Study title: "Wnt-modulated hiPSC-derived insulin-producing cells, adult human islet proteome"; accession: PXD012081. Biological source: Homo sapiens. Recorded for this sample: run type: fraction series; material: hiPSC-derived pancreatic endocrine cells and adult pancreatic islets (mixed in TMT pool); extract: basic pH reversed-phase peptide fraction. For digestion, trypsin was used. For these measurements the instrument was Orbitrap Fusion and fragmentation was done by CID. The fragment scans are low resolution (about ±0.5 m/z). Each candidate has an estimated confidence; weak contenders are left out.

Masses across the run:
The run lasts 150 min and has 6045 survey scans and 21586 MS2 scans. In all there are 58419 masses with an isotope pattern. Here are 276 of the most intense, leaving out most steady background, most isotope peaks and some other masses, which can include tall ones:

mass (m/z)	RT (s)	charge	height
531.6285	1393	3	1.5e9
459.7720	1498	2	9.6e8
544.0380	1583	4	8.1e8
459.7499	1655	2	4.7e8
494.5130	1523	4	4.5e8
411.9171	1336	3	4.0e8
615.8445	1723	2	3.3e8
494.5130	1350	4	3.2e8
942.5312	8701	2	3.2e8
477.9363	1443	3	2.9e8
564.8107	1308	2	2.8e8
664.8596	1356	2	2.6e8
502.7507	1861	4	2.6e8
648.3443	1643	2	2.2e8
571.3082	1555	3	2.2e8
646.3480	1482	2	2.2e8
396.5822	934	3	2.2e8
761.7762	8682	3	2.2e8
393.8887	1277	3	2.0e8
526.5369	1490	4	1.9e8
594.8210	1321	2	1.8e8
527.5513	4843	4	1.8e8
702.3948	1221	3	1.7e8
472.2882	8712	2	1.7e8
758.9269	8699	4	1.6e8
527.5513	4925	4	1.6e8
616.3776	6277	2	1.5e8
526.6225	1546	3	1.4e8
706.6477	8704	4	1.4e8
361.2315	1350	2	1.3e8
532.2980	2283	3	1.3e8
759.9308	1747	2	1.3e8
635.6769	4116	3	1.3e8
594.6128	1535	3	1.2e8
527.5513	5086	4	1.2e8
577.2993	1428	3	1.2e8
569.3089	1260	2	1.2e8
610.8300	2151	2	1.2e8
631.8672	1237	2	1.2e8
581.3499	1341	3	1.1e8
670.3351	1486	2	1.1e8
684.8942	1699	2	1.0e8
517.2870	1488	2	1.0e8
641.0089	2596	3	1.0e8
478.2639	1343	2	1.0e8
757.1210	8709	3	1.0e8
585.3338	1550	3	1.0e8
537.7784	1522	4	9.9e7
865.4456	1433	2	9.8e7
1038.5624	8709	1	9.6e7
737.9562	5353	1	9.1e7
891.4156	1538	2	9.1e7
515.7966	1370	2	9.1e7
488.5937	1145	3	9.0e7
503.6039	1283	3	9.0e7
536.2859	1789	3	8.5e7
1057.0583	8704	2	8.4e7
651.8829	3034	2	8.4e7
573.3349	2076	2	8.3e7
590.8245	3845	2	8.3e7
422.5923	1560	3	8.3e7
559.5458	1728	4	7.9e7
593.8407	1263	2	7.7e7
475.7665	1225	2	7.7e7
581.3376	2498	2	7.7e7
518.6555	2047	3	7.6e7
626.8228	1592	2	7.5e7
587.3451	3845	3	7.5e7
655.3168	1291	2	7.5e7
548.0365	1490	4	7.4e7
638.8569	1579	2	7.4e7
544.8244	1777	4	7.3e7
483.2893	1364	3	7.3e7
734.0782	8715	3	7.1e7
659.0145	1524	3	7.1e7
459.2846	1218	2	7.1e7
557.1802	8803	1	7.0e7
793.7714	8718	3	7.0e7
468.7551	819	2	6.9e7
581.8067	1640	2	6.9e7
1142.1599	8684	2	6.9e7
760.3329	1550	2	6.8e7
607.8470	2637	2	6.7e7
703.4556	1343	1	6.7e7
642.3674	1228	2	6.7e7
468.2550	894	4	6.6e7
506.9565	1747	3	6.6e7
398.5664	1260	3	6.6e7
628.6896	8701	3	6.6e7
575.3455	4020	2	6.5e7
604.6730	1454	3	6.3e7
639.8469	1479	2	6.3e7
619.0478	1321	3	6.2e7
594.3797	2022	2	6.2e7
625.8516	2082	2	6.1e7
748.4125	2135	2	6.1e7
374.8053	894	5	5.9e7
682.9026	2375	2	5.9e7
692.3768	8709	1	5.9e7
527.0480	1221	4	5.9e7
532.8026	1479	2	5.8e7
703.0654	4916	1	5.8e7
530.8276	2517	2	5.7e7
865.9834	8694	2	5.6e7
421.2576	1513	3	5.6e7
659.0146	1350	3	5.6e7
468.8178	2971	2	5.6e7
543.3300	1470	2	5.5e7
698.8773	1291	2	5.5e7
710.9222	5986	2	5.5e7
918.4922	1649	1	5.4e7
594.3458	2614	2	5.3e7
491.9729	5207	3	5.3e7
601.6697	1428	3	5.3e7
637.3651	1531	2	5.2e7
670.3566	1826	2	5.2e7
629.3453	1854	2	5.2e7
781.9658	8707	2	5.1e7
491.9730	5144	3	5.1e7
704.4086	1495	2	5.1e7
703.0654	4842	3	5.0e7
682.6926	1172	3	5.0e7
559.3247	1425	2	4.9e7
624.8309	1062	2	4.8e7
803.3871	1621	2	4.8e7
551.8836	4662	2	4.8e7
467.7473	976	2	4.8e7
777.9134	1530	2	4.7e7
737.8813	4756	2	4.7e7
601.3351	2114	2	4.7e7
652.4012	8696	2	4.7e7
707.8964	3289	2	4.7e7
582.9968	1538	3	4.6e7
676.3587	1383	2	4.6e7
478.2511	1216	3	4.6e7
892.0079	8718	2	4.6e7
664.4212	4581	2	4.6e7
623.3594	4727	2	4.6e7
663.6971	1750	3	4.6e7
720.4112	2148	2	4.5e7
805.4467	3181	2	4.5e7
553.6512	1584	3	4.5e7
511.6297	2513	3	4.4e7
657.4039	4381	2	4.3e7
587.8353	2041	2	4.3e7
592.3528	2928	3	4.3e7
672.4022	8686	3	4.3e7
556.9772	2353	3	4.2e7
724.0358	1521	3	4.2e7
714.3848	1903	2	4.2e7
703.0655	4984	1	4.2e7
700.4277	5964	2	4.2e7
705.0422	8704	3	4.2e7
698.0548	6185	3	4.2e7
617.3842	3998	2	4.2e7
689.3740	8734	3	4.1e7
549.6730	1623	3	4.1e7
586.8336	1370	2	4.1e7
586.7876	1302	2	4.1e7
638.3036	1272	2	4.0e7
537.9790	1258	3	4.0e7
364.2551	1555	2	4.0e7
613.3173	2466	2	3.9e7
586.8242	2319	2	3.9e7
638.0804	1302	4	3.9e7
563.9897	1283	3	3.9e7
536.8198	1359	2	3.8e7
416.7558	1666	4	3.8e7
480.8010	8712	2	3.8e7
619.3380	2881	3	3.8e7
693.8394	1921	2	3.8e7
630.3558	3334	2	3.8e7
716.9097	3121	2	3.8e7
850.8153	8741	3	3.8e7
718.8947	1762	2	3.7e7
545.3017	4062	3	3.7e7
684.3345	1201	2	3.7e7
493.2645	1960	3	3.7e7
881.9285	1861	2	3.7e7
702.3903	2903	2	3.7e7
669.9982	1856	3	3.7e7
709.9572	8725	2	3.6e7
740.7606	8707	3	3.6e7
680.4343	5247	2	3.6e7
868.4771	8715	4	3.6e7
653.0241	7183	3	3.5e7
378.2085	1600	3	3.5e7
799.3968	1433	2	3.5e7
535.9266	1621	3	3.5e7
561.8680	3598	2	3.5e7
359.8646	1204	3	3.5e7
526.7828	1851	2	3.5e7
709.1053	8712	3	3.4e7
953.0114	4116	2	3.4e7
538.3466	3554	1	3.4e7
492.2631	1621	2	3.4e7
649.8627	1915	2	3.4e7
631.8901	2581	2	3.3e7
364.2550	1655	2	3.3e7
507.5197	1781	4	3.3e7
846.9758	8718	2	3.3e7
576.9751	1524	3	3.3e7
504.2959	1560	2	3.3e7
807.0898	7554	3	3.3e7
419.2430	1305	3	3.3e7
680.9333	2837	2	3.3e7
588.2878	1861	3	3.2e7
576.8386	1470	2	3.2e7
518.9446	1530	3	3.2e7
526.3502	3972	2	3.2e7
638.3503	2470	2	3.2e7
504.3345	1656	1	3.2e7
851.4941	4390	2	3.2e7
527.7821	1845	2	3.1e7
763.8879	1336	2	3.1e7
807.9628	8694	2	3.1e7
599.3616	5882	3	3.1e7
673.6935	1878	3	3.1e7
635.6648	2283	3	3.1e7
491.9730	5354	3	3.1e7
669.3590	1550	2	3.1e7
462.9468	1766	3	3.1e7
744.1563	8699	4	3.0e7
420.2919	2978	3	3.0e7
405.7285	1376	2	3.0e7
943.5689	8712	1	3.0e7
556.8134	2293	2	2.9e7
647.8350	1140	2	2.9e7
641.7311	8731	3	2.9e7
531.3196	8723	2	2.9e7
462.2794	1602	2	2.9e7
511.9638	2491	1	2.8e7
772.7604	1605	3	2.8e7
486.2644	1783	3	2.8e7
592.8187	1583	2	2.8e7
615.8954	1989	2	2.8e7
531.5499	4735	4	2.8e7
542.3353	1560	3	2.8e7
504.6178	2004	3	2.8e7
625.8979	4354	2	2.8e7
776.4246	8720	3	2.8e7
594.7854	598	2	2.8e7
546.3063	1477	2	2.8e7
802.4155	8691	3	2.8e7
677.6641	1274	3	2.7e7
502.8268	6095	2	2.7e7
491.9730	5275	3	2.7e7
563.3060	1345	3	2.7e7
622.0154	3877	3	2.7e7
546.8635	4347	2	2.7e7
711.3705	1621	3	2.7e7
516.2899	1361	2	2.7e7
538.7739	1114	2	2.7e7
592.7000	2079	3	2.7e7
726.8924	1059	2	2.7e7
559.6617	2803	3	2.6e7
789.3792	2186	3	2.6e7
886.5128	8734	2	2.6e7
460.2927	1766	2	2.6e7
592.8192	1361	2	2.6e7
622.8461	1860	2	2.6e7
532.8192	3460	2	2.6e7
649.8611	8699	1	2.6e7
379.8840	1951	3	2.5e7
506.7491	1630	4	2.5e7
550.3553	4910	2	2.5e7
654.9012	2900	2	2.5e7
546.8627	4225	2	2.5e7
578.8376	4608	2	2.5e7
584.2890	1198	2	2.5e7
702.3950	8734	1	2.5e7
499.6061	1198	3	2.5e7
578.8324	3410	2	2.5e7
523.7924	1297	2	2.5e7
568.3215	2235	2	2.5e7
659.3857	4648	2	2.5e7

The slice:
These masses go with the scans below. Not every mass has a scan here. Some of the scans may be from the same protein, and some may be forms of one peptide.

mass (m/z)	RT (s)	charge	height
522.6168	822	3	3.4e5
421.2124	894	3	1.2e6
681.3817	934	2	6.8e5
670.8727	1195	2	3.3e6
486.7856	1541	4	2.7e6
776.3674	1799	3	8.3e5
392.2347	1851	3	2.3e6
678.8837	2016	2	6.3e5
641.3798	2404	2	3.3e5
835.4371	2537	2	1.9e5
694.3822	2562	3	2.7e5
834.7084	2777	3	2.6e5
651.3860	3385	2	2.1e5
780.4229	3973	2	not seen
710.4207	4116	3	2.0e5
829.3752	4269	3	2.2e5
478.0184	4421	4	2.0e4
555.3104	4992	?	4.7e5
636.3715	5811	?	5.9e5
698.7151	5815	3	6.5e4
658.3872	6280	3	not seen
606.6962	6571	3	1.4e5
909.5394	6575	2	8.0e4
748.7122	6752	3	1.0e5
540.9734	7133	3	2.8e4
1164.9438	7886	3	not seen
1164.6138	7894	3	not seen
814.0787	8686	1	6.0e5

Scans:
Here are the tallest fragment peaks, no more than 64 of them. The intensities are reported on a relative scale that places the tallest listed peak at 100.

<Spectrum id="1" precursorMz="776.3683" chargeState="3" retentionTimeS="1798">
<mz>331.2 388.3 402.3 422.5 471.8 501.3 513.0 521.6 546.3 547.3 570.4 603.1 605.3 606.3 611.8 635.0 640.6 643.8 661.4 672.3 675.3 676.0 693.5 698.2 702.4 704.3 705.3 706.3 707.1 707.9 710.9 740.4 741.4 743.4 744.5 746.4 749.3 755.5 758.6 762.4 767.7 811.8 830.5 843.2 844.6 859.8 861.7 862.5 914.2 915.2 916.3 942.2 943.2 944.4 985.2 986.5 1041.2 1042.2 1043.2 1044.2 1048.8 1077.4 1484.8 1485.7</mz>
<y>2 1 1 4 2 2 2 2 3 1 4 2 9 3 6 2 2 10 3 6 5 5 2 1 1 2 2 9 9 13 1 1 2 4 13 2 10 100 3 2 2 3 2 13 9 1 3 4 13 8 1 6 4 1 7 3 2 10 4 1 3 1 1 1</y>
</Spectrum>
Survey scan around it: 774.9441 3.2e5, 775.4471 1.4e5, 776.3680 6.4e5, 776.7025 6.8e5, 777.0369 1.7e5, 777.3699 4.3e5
Interpretation: [TMT6plex]-TC[Carbamidomethyl]NPPDAGPM[Oxidation]VVHC[Carbamidomethyl]SAGVGR
Certainty: 99%
Source protein: Receptor-type tyrosine-protein phosphatase delta (PTPRD, P23468)
Ions assigned:
m/z 755.5: y15-H2O^2
m/z 843.2: y8
m/z 914.2: b6
m/z 1042.2: b8
m/z 643.8: b10^2
m/z 706.3: y7
m/z 605.3: b3
m/z 915.2: b6 isotope
m/z 985.2: b7
m/z 942.2: y9
m/z 1043.2: b8 isotope
m/z 943.2: y9 isotope
m/z 546.3: y6
m/z 606.3: b3 isotope
m/z 861.7: y17^2
m/z 1041.2: y10
m/z 547.3: y6 isotope

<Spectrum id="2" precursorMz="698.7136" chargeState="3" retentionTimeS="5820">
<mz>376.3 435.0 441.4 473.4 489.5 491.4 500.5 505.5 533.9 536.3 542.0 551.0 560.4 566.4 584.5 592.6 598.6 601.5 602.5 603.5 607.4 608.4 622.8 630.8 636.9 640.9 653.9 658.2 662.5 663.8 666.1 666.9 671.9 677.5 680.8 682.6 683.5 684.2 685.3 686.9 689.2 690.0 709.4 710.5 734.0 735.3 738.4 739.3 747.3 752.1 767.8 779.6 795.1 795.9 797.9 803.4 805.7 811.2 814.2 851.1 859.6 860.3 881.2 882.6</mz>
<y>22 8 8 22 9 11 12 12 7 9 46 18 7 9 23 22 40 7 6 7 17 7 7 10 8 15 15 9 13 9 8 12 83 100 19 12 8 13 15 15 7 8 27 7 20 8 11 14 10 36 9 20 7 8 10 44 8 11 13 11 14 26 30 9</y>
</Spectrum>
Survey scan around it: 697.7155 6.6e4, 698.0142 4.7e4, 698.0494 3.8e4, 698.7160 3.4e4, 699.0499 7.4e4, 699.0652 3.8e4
Interpretation: [TMT6plex]-SHAIFTITIEC[Carbamidomethyl]SEK[TMT6plex]
Certainty: 98%
Source protein: Kinesin-like protein KIF3A (KIF3A, Q9Y496)
Ions assigned:
m/z 671.9: b10^2
m/z 542.0: b8-H2O^2
m/z 598.6: b9-H2O^2
m/z 752.1: b11^2 or y4
m/z 881.2: y5
m/z 376.3: y1
m/z 551.0: b8^2
m/z 607.4: b9^2
m/z 500.5: b7^2
m/z 505.5: y2

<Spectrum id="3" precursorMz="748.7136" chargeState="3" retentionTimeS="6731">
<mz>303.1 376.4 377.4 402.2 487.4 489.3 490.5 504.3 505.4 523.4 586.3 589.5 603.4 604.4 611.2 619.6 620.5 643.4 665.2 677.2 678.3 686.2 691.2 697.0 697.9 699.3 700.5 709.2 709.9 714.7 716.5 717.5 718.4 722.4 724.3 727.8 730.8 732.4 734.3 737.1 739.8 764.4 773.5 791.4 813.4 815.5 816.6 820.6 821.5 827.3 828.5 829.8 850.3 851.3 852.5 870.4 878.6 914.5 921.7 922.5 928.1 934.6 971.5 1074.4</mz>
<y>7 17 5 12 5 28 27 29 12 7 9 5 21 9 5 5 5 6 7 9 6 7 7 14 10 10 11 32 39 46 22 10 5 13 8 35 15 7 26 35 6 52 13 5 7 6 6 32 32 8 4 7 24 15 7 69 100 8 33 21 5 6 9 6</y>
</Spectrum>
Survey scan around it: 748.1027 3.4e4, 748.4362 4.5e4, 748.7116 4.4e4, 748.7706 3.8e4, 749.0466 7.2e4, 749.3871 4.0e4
Interpretation: [Acetyl]-MEVSPLQPVNENM[Oxidation]QVNK[TMT6plex]
Certainty: 99%
Source protein: DNA topoisomerase 2-alpha (TOP2A, P11388)
Ions assigned:
m/z 878.6: y13^2
m/z 764.4: b13^2
m/z 709.2: y10^2
m/z 489.3: b4
m/z 376.4: y1
m/z 773.5: y11^2
m/z 402.2: b3
m/z 700.5: y4-NH3 or y10-H2O^2
m/z 699.3: b6
m/z 971.5: y15^2
m/z 586.3: b5
m/z 691.2: b12^2
m/z 303.1: b2
m/z 377.4: y1 isotope
m/z 589.5: y3
m/z 828.5: b14^2

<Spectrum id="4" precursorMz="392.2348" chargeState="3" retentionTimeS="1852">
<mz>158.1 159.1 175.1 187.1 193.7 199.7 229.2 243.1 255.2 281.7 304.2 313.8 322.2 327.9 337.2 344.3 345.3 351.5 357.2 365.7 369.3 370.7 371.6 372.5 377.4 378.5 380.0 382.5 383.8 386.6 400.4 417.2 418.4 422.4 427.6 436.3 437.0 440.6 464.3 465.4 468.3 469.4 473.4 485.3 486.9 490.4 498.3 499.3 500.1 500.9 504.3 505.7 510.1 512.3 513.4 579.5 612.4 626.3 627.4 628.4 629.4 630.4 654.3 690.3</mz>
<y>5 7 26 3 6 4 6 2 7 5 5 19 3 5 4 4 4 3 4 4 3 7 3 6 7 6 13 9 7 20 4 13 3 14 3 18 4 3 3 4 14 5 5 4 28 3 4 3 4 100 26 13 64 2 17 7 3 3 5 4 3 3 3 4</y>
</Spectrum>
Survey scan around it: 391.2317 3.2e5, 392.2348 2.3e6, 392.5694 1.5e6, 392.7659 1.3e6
Interpretation: [TMT6plex]-RVWSLER
Certainty: 99%
Source protein: Protein PAXX (PAXX, Q9BUH6)
Ions assigned:
m/z 500.9: b6^2
m/z 175.1: y1
m/z 504.3: y4
m/z 436.3: b5^2
m/z 468.3: b2-NH3
m/z 380.0: b4^2
m/z 417.2: y3
m/z 159.1: imm W
m/z 304.2: y2
m/z 469.4: b2-NH3 isotope
m/z 485.3: b2
m/z 690.3: y5
m/z 418.4: y3 isotope

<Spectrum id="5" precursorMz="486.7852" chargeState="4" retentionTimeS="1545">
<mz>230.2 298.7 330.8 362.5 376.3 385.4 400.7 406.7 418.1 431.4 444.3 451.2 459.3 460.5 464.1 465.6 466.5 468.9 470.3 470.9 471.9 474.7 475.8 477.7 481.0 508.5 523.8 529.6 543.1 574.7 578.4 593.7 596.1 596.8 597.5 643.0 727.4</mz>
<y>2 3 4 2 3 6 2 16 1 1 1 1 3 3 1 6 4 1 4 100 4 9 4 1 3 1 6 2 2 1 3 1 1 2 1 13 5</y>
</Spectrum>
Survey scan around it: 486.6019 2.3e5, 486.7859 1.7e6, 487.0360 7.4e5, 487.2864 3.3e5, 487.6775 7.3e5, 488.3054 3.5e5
Interpretation: [TMT6plex]-LTPADK[TMT6plex]AEHM[Oxidation]K[TMT6plex]
Certainty: 99%
Source protein: Lipid droplet-regulating VLDL assembly factor AUP1 (AUP1, Q9Y679)
Ions assigned:
m/z 406.7: y6^3
m/z 643.0: b8^2
m/z 474.7: b9^3
m/z 727.4: b5
m/z 330.8: y3^2
m/z 578.4: b7^2
m/z 376.3: y1

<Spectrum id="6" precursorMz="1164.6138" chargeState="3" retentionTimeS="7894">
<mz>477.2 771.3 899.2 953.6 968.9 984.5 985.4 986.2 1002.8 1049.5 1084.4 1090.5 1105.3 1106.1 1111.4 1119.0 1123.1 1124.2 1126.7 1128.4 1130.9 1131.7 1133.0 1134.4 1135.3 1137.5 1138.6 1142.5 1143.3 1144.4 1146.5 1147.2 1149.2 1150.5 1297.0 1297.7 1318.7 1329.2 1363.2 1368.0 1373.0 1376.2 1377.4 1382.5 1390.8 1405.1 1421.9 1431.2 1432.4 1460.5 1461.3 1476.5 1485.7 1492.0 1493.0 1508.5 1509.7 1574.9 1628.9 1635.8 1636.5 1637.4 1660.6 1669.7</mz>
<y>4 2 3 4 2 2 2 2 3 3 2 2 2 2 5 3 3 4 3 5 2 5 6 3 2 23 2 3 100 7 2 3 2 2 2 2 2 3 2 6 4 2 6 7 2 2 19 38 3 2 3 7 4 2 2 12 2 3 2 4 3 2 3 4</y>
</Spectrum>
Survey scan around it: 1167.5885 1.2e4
Interpretation: [TMT6plex]-DNLAQQSFNM[Oxidation]EQANYTIQSLK[TMT6plex]DTK[TMT6plex] as its M+1 isotope
Certainty: 50%
Lower-ranked matches: [TMT6plex]-DNLAQQSFNM[Oxidation]EQAN[Deamidated]YTIQSLK[TMT6plex]DTK[TMT6plex] (10%); another sequence or form (40%)
Source protein: Charged multivesicular body protein 5 (CHMP5, Q9NZZ3), if the peptide is right
Ions assigned, taking the likeliest candidate:
m/z 1131.7: y6-H2O
m/z 477.2: y2
m/z 984.5: y13^2
m/z 1492.0: y9
m/z 1493.0: y9 isotope
m/z 1460.5: y21^2

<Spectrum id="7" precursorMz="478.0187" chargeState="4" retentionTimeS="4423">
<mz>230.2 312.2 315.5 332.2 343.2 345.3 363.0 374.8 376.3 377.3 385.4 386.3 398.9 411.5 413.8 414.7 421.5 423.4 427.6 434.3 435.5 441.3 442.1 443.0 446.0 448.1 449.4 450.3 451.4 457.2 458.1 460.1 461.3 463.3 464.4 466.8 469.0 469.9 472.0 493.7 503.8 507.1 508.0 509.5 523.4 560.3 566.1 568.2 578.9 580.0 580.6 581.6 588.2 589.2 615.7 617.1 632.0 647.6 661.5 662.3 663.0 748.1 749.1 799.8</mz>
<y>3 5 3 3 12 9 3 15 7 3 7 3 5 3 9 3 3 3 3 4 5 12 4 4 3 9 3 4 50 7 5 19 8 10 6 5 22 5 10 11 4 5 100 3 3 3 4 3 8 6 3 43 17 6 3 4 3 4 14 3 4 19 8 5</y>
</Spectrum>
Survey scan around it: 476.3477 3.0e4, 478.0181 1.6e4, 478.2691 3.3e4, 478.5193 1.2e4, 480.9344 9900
Interpretation: [TMT6plex]-K[TMT6plex]VTNLFC[Carbamidomethyl]FEHR
Certainty: 99%
Source protein: Zinc finger protein-like 1 (ZFPL1, O95159)
Ions assigned:
m/z 508.0: b5^2
m/z 451.4: b4^2
m/z 581.6: b6^2
m/z 748.1: y5
m/z 588.2: y4
m/z 374.8: y5^2
m/z 661.5: b7^2
m/z 441.3: y3
m/z 448.1: y6^2
m/z 749.1: y5 isotope
m/z 589.2: y4 isotope
m/z 312.2: y2
m/z 442.1: y3 isotope

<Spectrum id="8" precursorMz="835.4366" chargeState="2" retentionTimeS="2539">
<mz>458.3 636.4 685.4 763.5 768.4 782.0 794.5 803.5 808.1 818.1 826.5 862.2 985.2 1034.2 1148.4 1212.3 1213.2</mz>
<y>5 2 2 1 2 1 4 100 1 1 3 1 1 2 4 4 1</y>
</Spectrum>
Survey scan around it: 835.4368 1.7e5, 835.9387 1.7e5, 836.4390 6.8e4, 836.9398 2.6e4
Interpretation: [TMT6plex]-LN[Deamidated]GGLGTSM[Oxidation]GC[Carbamidomethyl]K[TMT6plex]
Certainty: 60%
Lower-ranked matches: another sequence or form (40%)
Source protein: UTP--glucose-1-phosphate uridylyltransferase (UGP2, Q16851), if the peptide is right
Ions assigned:
m/z 458.3: b2

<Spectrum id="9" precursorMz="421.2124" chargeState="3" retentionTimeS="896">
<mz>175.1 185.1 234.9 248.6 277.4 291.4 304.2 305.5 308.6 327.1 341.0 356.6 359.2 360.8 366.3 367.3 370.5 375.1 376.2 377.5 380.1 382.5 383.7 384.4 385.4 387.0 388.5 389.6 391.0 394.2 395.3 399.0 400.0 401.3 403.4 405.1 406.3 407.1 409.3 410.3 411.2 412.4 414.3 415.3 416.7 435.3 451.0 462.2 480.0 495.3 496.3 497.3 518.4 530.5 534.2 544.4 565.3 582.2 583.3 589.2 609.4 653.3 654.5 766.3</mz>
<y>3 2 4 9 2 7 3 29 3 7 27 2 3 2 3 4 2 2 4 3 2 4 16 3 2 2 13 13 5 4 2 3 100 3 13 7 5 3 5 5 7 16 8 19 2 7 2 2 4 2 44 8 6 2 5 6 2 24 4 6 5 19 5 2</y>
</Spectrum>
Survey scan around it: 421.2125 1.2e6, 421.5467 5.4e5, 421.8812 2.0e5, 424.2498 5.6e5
Interpretation: [TMT6plex]-EHLAM[Oxidation]MER
Certainty: 65%
Lower-ranked matches: [TMT6plex]-EHLAMM[Oxidation]ER (35%)
Source protein: Dual specificity protein kinase CLK1 (CLK1, P49759) (or a close relative)
Ions assigned, taking the likeliest candidate:
m/z 496.3: b2
m/z 305.5: b3^2
m/z 341.0: b4^2
m/z 582.2: y4
m/z 653.3: y5
m/z 415.3: prec-H2O^3
m/z 383.7: y6^2
m/z 248.6: b2^2
m/z 414.3: b5^2
m/z 497.3: b2 isotope
m/z 435.3: y3
m/z 609.4: b3
m/z 654.5: y5 isotope
m/z 583.3: y4 isotope
m/z 175.1: y1
m/z 359.2: b1
m/z 304.2: y2
m/z 766.3: y6

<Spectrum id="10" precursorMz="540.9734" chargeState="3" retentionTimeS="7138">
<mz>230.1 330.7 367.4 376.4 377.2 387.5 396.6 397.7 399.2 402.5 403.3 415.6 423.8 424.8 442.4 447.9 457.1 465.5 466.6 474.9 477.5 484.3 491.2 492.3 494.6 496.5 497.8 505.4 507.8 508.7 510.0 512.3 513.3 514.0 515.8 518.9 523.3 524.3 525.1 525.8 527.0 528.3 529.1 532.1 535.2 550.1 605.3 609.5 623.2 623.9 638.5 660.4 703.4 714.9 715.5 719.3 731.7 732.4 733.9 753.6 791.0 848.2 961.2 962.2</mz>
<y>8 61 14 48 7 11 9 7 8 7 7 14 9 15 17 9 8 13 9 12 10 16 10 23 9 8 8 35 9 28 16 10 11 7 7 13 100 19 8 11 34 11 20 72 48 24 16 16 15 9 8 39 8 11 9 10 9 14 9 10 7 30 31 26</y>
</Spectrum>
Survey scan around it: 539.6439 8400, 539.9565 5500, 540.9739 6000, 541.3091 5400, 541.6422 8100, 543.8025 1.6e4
Interpretation: [TMT6plex]-GGFNWGLHFK[TMT6plex]
Certainty: 99%
Source protein: Polypeptide N-acetylgalactosaminyltransferase 11 (GALNT11, Q8NCW6)
Ions assigned:
m/z 523.3: y2
m/z 330.7: y3^2
m/z 376.4: y1
m/z 535.2: prec-H2O^3
m/z 660.4: y3
m/z 505.4: y2-H2O
m/z 848.2: b6
m/z 508.7: y6^2
m/z 524.3: y2 isotope
m/z 605.3: b4
m/z 623.2: b9^2
m/z 424.8: b6^2
m/z 415.6: y5^2 or b6-H2O^2
m/z 491.2: b3
m/z 377.2: y1 isotope

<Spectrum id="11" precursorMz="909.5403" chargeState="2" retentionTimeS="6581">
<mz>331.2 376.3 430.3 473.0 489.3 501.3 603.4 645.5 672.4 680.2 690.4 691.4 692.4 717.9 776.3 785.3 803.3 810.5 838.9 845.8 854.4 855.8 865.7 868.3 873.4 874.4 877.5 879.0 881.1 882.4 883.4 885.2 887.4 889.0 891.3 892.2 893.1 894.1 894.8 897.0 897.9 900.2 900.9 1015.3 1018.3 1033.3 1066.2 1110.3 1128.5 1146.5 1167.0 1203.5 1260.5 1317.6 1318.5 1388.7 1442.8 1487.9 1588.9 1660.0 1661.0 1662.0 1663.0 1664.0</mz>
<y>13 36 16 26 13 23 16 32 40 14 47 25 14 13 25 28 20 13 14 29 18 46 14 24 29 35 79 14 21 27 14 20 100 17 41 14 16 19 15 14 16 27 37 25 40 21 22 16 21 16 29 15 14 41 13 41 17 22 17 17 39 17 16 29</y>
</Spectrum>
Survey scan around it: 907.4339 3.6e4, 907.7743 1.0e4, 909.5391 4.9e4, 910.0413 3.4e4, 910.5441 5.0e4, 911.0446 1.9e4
Interpretation: [TMT6plex]-TVAGGGLETISNLK[TMT6plex]
Certainty: 99%
Source protein: Cytoplasmic dynein 2 heavy chain 1 (DYNC2H1, Q8NCM8)
Ions assigned:
m/z 887.4: y6-NH3
m/z 690.4: y4
m/z 1317.6: y11
m/z 1388.7: y12
m/z 672.4: b6
m/z 900.9: prec-H2O^2
m/z 376.3: y1
m/z 785.3: b7
m/z 691.4: y4 isotope
m/z 1015.3: b9
m/z 501.3: b3
m/z 1487.9: y13
m/z 1128.5: b10
m/z 1033.3: y7
m/z 803.3: y5
m/z 1442.8: b13
m/z 1146.5: y8
m/z 430.3: b2
m/z 603.4: y3
m/z 1203.5: y9
m/z 1260.5: y10
m/z 331.2: b1
m/z 489.3: y2
m/z 1318.5: y11 isotope

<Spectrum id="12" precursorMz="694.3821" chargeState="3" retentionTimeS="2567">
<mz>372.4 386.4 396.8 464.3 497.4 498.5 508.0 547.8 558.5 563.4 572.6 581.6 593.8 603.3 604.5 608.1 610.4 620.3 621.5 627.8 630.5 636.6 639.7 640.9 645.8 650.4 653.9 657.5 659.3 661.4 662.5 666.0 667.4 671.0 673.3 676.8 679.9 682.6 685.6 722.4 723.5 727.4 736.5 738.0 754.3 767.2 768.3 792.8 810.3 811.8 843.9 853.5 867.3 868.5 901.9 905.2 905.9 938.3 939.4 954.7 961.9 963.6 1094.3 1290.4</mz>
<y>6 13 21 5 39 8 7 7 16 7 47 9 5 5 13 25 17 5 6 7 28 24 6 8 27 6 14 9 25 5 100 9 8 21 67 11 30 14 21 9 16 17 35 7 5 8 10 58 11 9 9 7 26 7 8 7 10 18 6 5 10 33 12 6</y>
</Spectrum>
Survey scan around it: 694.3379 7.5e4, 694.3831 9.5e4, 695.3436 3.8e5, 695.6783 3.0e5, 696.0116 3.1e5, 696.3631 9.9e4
Interpretation: [TMT6plex]-QRQEVGSEAGSLLPQPR
Certainty: 99%
Source protein: Transcription factor AP-2-beta (TFAP2B, Q92481)
Ions assigned:
m/z 792.8: b13^2
m/z 572.6: b8^2
m/z 497.4: y4
m/z 736.5: b12^2
m/z 679.9: b11^2
m/z 867.3: y8
m/z 608.1: b9^2
m/z 636.6: b10^2
m/z 671.0: b11-H2O^2
m/z 727.4: b12-H2O^2
m/z 610.4: y5
m/z 723.5: y6
m/z 386.4: b4^2
m/z 810.3: y7
m/z 905.9: b15^2
m/z 498.5: y4 isotope
m/z 868.5: y8 isotope
m/z 508.0: b7^2
m/z 563.4: b8-H2O^2
m/z 754.3: b4-NH3
m/z 464.3: b6^2

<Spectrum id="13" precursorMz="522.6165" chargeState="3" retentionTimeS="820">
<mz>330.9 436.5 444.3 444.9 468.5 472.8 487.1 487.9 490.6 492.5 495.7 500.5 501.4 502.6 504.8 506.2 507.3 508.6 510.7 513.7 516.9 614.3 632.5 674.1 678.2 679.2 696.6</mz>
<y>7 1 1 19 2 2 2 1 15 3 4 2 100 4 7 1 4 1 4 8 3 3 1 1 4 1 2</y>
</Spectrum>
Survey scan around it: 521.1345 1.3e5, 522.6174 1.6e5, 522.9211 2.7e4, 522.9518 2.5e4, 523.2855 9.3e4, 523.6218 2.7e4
Interpretation: [TMT6plex]-M[Oxidation]EGDIDK[TMT6plex]QR
Certainty: 98%
Source protein: Ganglioside-induced differentiation-associated protein 2 (GDAP2, Q9NXN4)
Ions assigned:
m/z 444.9: y5^2 or b6-H2O^2
m/z 678.2: b4
m/z 516.9: prec-H2O^3
m/z 679.2: b4 isotope

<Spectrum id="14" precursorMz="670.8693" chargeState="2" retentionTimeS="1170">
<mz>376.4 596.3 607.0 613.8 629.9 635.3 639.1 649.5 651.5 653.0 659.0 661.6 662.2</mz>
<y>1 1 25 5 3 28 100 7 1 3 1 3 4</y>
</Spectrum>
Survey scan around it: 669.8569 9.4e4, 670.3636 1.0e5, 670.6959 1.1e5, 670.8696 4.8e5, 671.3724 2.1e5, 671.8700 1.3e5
Interpretation: [TMT6plex]-M[Oxidation]IEM[Oxidation]QAK[TMT6plex]
Certainty: 60%
Lower-ranked matches: another sequence or form (40%)
Source protein: Kinesin-like protein KIF3A (KIF3A, Q9Y496), if the peptide is right
Ions assigned:
m/z 376.4: y1

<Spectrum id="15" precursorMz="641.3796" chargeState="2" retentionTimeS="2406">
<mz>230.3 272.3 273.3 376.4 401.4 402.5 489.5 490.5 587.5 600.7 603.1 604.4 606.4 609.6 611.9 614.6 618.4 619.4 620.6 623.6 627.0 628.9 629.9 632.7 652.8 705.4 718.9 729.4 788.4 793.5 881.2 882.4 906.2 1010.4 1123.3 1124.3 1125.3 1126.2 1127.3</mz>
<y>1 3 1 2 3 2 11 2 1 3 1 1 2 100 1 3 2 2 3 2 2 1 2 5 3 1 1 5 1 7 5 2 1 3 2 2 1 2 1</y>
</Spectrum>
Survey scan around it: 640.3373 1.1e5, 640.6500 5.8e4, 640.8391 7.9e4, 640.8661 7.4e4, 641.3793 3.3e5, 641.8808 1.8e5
Interpretation: [TMT6plex]-SIM[Oxidation]TDIK[TMT6plex]
Certainty: 85%
Lower-ranked matches: another sequence or form (15%)
Source protein: Cytoplasmic dynein 2 heavy chain 1 (DYNC2H1, Q8NCM8)
Ions assigned:
m/z 489.5: y2
m/z 793.5: b5
m/z 632.7: prec-H2O^2
m/z 376.4: y1
m/z 490.5: y2 isotope

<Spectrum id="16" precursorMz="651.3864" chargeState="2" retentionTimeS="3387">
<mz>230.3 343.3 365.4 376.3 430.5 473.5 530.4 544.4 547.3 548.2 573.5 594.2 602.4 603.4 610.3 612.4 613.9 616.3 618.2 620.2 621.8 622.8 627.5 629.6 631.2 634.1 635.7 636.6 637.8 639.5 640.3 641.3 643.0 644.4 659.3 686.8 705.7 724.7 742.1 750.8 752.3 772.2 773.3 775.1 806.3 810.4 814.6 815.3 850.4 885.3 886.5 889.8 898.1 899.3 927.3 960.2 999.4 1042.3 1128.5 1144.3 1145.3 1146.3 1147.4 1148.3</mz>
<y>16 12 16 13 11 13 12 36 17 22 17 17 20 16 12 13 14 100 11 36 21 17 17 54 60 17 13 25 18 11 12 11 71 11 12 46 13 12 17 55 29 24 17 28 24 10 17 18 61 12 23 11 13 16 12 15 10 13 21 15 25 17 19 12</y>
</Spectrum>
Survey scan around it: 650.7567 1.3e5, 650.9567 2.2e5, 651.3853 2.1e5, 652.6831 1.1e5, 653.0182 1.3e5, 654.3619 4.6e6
Interpretation: [TMT6plex]-TQAELLLER
Certainty: 50%
Lower-ranked matches: [TMT6plex]-NWLDPAK[TMT6plex] (10%); another sequence or form (40%)
Source protein: Fanconi anemia group F protein (FANCF, Q9NPI8), if the peptide is right
Ions assigned, taking the likeliest candidate:
m/z 772.2: y6 or b5
m/z 659.3: b4
m/z 885.3: b6

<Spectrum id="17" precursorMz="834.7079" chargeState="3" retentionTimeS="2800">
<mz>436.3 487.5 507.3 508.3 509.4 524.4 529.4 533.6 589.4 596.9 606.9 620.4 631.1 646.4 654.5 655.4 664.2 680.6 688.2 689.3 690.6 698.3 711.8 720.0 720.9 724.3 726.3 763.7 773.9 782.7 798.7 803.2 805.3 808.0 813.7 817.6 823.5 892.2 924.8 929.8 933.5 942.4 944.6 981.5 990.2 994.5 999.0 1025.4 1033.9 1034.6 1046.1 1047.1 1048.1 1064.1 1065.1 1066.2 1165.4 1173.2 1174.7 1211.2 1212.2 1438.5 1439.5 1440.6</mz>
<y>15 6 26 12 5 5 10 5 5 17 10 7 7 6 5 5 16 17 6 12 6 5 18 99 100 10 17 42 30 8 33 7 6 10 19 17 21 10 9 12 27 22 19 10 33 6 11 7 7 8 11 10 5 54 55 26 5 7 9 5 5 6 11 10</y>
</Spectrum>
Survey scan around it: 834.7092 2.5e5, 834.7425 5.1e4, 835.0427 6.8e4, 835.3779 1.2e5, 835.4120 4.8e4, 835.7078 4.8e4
Interpretation: [TMT6plex]-EGIC[Carbamidomethyl]GSC[Carbamidomethyl]AM[Oxidation]NIN[Deamidated]GGNTLAC[Carbamidomethyl]TR
Certainty: 45%
Lower-ranked matches: [TMT6plex]-EGIC[Carbamidomethyl]GSC[Carbamidomethyl]AM[Oxidation]NINGGN[Deamidated]TLAC[Carbamidomethyl]TR (25%); another sequence or form (30%)
Source protein: Succinate dehydrogenase [ubiquinone] iron-sulfur subunit, mitochondrial (SDHB, P21912), if the peptide is right
Ions assigned, taking the likeliest candidate:
m/z 720.0: y13^2 or b11^2
m/z 507.3: y4
m/z 436.3: y3
m/z 689.3: b4
m/z 508.3: y4 isotope
m/z 529.4: b3
m/z 892.2: y8
m/z 620.4: y5
m/z 1033.9: b18^2
m/z 805.3: a6
m/z 646.4: y12^2
m/z 589.4: y11^2

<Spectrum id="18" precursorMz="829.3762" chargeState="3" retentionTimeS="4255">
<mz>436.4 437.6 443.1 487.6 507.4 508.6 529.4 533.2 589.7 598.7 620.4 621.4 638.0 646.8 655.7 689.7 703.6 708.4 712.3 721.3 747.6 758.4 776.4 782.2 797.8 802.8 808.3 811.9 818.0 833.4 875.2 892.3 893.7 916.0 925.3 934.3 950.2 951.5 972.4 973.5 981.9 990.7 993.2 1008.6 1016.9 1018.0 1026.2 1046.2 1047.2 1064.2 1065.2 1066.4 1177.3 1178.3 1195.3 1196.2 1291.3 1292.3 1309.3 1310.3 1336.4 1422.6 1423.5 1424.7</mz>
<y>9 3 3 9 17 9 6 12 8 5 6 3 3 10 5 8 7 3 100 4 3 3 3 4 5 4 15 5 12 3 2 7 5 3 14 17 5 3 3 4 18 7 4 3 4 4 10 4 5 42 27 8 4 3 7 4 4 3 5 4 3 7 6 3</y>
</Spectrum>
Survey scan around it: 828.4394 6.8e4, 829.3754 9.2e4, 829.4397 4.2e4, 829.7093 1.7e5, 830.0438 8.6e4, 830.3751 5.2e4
Interpretation: [TMT6plex]-EGIC[Carbamidomethyl]GSC[Carbamidomethyl]AMNIN[Deamidated]GGNTLAC[Carbamidomethyl]TR
Certainty: 65%
Lower-ranked matches: [TMT6plex]-EGIC[Carbamidomethyl]GSC[Carbamidomethyl]AMNINGGN[Deamidated]TLAC[Carbamidomethyl]TR (15%); [TMT6plex]-EGIC[Carbamidomethyl]GSC[Carbamidomethyl]AMN[Deamidated]INGGNTLAC[Carbamidomethyl]TR (10%)
Source protein: Succinate dehydrogenase [ubiquinone] iron-sulfur subunit, mitochondrial (SDHB, P21912)
Ions assigned, taking the likeliest candidate:
m/z 712.3: y13^2 or b11^2
m/z 981.9: b17-H2O^2 or b17-NH3^2
m/z 934.3: b16^2
m/z 507.4: y4
m/z 925.3: b16-H2O^2 or b16-NH3^2
m/z 533.2: y10^2 or b8^2
m/z 1026.2: b18^2
m/z 436.4: y3
m/z 589.7: y11^2
m/z 892.3: y8
m/z 620.4: y5
m/z 797.8: b13^2
m/z 721.3: y6
m/z 621.4: y5 isotope
m/z 833.4: b6

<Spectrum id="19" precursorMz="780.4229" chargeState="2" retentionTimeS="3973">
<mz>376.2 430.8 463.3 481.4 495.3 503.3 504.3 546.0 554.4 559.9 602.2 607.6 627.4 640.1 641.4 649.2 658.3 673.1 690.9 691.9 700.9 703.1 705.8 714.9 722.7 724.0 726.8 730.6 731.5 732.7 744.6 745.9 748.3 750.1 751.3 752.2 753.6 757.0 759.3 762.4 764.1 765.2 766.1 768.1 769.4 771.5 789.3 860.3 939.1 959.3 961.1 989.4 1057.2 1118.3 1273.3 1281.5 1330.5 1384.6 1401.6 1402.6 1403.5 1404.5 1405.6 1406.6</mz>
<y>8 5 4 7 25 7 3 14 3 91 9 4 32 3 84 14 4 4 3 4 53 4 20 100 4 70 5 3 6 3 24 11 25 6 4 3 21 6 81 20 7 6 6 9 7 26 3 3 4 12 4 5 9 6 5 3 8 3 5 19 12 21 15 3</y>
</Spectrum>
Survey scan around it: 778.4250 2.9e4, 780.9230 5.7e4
Interpretation: [TMT6plex]-GSEK[TMT6plex]EEYFI
Certainty: 95%
Source protein: Small cell adhesion glycoprotein (SMAGP, Q0VAQ4)
Ions assigned:
m/z 714.9: b8^2
m/z 559.9: b6^2
m/z 641.4: b7^2
m/z 771.5: prec-H2O^2
m/z 495.3: b5^2
m/z 503.3: b3
m/z 989.4: b5
m/z 1281.5: b7

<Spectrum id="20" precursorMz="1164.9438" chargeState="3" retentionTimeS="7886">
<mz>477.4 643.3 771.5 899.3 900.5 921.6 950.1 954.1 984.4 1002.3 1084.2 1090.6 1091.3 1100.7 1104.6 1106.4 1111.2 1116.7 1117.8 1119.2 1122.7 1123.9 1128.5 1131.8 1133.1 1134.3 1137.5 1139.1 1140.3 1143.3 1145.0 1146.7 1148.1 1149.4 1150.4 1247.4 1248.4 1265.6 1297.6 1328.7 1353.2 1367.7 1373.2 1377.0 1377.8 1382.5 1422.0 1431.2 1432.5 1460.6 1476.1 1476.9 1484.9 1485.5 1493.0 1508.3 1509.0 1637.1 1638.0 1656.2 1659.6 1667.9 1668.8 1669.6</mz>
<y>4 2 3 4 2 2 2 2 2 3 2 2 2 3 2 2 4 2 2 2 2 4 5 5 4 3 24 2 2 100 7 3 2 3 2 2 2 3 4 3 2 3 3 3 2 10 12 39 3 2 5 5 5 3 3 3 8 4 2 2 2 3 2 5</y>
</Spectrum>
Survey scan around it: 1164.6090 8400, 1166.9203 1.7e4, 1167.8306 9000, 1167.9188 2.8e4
Interpretation: [TMT6plex]-DNLAQQSFNM[Oxidation]EQANYTIQSLK[TMT6plex]DTK[TMT6plex] as its M+2 isotope
Certainty: 75%
Lower-ranked matches: [TMT6plex]-DNLAQQSFN[Deamidated]M[Oxidation]EQANYTIQSLK[TMT6plex]DTK[TMT6plex] as its M+1 isotope (5%); another sequence or form (20%)
Source protein: Charged multivesicular body protein 5 (CHMP5, Q9NZZ3), if the peptide is right
Ions assigned, taking the likeliest candidate:
m/z 899.3: b6
m/z 771.5: b5
m/z 984.4: y13^2
m/z 900.5: b6 isotope
m/z 643.3: b4

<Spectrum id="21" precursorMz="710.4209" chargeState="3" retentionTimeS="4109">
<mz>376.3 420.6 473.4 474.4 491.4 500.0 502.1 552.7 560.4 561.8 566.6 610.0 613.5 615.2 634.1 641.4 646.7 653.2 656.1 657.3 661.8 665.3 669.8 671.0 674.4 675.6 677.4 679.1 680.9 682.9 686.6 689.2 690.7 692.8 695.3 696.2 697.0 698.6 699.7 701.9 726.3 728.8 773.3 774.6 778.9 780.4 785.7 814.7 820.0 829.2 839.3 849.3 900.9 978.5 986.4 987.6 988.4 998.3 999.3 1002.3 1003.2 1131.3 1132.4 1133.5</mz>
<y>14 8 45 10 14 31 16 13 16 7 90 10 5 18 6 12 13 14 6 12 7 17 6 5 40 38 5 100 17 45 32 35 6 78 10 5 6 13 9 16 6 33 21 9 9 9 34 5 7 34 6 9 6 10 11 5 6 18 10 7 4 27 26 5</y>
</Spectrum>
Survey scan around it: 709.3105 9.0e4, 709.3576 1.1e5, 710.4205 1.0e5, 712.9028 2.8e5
Interpretation: [TMT6plex]-RQVLLYEPQVNSPK[TMT6plex]
Certainty: 99%
Source protein: Cullin-5 (CUL5, Q93034)
Ions assigned:
m/z 679.1: b9^2
m/z 566.6: b7^2
m/z 473.4: y2
m/z 674.4: y4
m/z 829.2: b12^2
m/z 785.7: b11^2
m/z 728.8: b10^2
m/z 500.0: y7^2
m/z 773.3: y5
m/z 615.2: b8^2
m/z 560.4: y3
m/z 502.1: b6^2
m/z 376.3: y1
m/z 657.3: y4-NH3
m/z 474.4: y2 isotope
m/z 820.0: b12-H2O^2
m/z 839.3: b5
m/z 669.8: b9-H2O^2
m/z 726.3: b4

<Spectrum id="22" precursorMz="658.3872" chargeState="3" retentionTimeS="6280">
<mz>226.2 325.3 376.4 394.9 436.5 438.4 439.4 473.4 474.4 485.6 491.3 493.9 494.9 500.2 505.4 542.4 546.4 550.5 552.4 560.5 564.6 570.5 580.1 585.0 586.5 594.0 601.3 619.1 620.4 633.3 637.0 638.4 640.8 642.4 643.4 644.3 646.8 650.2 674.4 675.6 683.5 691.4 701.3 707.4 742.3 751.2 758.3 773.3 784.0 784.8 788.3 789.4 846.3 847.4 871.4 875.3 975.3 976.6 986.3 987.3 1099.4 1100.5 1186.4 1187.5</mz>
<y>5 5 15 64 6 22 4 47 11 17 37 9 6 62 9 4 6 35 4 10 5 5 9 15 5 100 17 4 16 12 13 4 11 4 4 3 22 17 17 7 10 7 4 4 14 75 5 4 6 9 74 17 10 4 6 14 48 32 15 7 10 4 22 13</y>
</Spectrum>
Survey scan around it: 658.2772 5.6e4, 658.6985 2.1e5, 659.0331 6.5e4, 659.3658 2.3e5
Relative to scan 21, the neutral mass is about 156.10 Da lighter. Recurring here: that scan's y1, y2, y3, y4, y5 and y7^2. Moved by the same mass, divided by the ion's charge: scan 21's b4 to 570.5 (b3 here), b5 to 683.5 (b4 here), b9^2 to 601.3 (b8^2 here), b11^2 to 707.4 (b10^2 here), b12^2 to 751.2 (b11^2 here).
Interpretation: [TMT6plex]-QVLLYEPQVNSPK[TMT6plex]
Certainty: 99%
Source protein: Cullin-5 (CUL5, Q93034)
Ions assigned:
m/z 751.2: b11^2
m/z 500.2: y7^2
m/z 473.4: y2
m/z 674.4: y4
m/z 601.3: b8^2
m/z 650.2: b9^2
m/z 376.4: y1
m/z 637.0: y9-H2O^2
m/z 474.4: y2 isotope
m/z 560.5: y3
m/z 683.5: b4
m/z 675.6: y4 isotope
m/z 564.6: y8^2
m/z 570.5: b3
m/z 773.3: y5
m/z 552.4: b3-H2O
m/z 707.4: b10^2

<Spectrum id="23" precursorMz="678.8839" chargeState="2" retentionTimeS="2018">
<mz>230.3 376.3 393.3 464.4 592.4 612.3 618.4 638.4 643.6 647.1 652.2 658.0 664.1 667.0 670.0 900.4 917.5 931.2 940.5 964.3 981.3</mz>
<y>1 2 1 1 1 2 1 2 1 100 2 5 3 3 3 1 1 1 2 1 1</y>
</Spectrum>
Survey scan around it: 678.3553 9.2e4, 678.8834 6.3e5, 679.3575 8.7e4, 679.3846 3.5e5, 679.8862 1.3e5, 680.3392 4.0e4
Interpretation: [TMT6plex]-YAQM[Oxidation]LEK[TMT6plex]
Certainty: 90%
Source protein: tRNA-dihydrouridine(16/17) synthase [NAD(P)(+)]-like (DUS1L, Q6P1R4)
Ions assigned:
m/z 670.0: prec-H2O^2
m/z 376.3: y1
m/z 393.3: b1
m/z 592.4: b3
m/z 464.4: b2

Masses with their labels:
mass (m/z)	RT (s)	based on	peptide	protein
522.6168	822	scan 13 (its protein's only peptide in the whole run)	[TMT6plex]-M[Oxidation]EGDIDK[TMT6plex]QR	GDAP2 (rests on one peptide)
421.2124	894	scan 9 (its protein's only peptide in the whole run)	[TMT6plex]-EHLAM[Oxidation]MER (site uncertain)	CLK1 (or a close relative) (rests on one peptide)
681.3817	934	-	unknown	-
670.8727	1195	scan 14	[TMT6plex]-M[Oxidation]IEM[Oxidation]QAK[TMT6plex] (uncertain)	KIF3A, if the peptide is right
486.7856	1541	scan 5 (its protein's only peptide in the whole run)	[TMT6plex]-LTPADK[TMT6plex]AEHM[Oxidation]K[TMT6plex]	AUP1 (rests on one peptide)
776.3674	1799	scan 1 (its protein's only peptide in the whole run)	[TMT6plex]-TC[Carbamidomethyl]NPPDAGPM[Oxidation]VVHC[Carbamidomethyl]SAGVGR	PTPRD (rests on one peptide)
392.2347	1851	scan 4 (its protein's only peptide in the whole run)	[TMT6plex]-RVWSLER	PAXX (rests on one peptide)
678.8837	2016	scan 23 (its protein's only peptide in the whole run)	[TMT6plex]-YAQM[Oxidation]LEK[TMT6plex]	DUS1L (rests on one peptide)
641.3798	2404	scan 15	[TMT6plex]-SIM[Oxidation]TDIK[TMT6plex]	DYNC2H1
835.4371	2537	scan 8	[TMT6plex]-LN[Deamidated]GGLGTSM[Oxidation]GC[Carbamidomethyl]K[TMT6plex] (uncertain)	UGP2, if the peptide is right
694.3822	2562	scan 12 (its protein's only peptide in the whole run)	[TMT6plex]-QRQEVGSEAGSLLPQPR	TFAP2B (rests on one peptide)
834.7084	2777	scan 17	[TMT6plex]-EGIC[Carbamidomethyl]GSC[Carbamidomethyl]AM[Oxidation]NIN[Deamidated]GGNTLAC[Carbamidomethyl]TR (only a guess)	SDHB, if the peptide is right
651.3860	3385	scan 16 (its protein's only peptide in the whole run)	[TMT6plex]-TQAELLLER (uncertain)	FANCF, if the peptide is right (rests on one peptide)
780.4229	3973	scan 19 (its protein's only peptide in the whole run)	[TMT6plex]-GSEK[TMT6plex]EEYFI	SMAGP (rests on one peptide)
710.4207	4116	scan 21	[TMT6plex]-RQVLLYEPQVNSPK[TMT6plex]	CUL5
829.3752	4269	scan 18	[TMT6plex]-EGIC[Carbamidomethyl]GSC[Carbamidomethyl]AMNIN[Deamidated]GGNTLAC[Carbamidomethyl]TR (site uncertain)	SDHB
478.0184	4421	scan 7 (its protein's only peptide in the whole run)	[TMT6plex]-K[TMT6plex]VTNLFC[Carbamidomethyl]FEHR	ZFPL1 (rests on one peptide)
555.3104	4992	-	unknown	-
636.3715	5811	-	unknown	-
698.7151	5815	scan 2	[TMT6plex]-SHAIFTITIEC[Carbamidomethyl]SEK[TMT6plex]	KIF3A
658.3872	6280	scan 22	[TMT6plex]-QVLLYEPQVNSPK[TMT6plex]	CUL5
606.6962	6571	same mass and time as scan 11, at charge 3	[TMT6plex]-TVAGGGLETISNLK[TMT6plex]	DYNC2H1
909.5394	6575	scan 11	[TMT6plex]-TVAGGGLETISNLK[TMT6plex]	DYNC2H1
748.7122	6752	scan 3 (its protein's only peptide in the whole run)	[Acetyl]-MEVSPLQPVNENM[Oxidation]QVNK[TMT6plex]	TOP2A (rests on one peptide)
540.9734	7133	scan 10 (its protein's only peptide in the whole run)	[TMT6plex]-GGFNWGLHFK[TMT6plex]	GALNT11 (rests on one peptide)
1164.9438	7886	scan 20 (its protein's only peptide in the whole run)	[TMT6plex]-DNLAQQSFNM[Oxidation]EQANYTIQSLK[TMT6plex]DTK[TMT6plex] as its M+2 isotope (uncertain)	CHMP5, if the peptide is right (rests on one peptide)
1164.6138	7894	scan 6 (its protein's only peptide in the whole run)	[TMT6plex]-DNLAQQSFNM[Oxidation]EQANYTIQSLK[TMT6plex]DTK[TMT6plex] as its M+1 isotope (uncertain)	CHMP5, if the peptide is right (rests on one peptide)
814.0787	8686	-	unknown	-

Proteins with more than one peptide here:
- Scans 11 and 15: 2 peptides of Cytoplasmic dynein 2 heavy chain 1 (DYNC2H1, Q8NCM8). These scans cover residues 999-1012 and 1377-1383 of its 4307 residues.
- Scans 21 and 22: 2 peptides of Cullin-5 (CUL5, Q93034). These scans cover residues 645-658 of its 780 residues.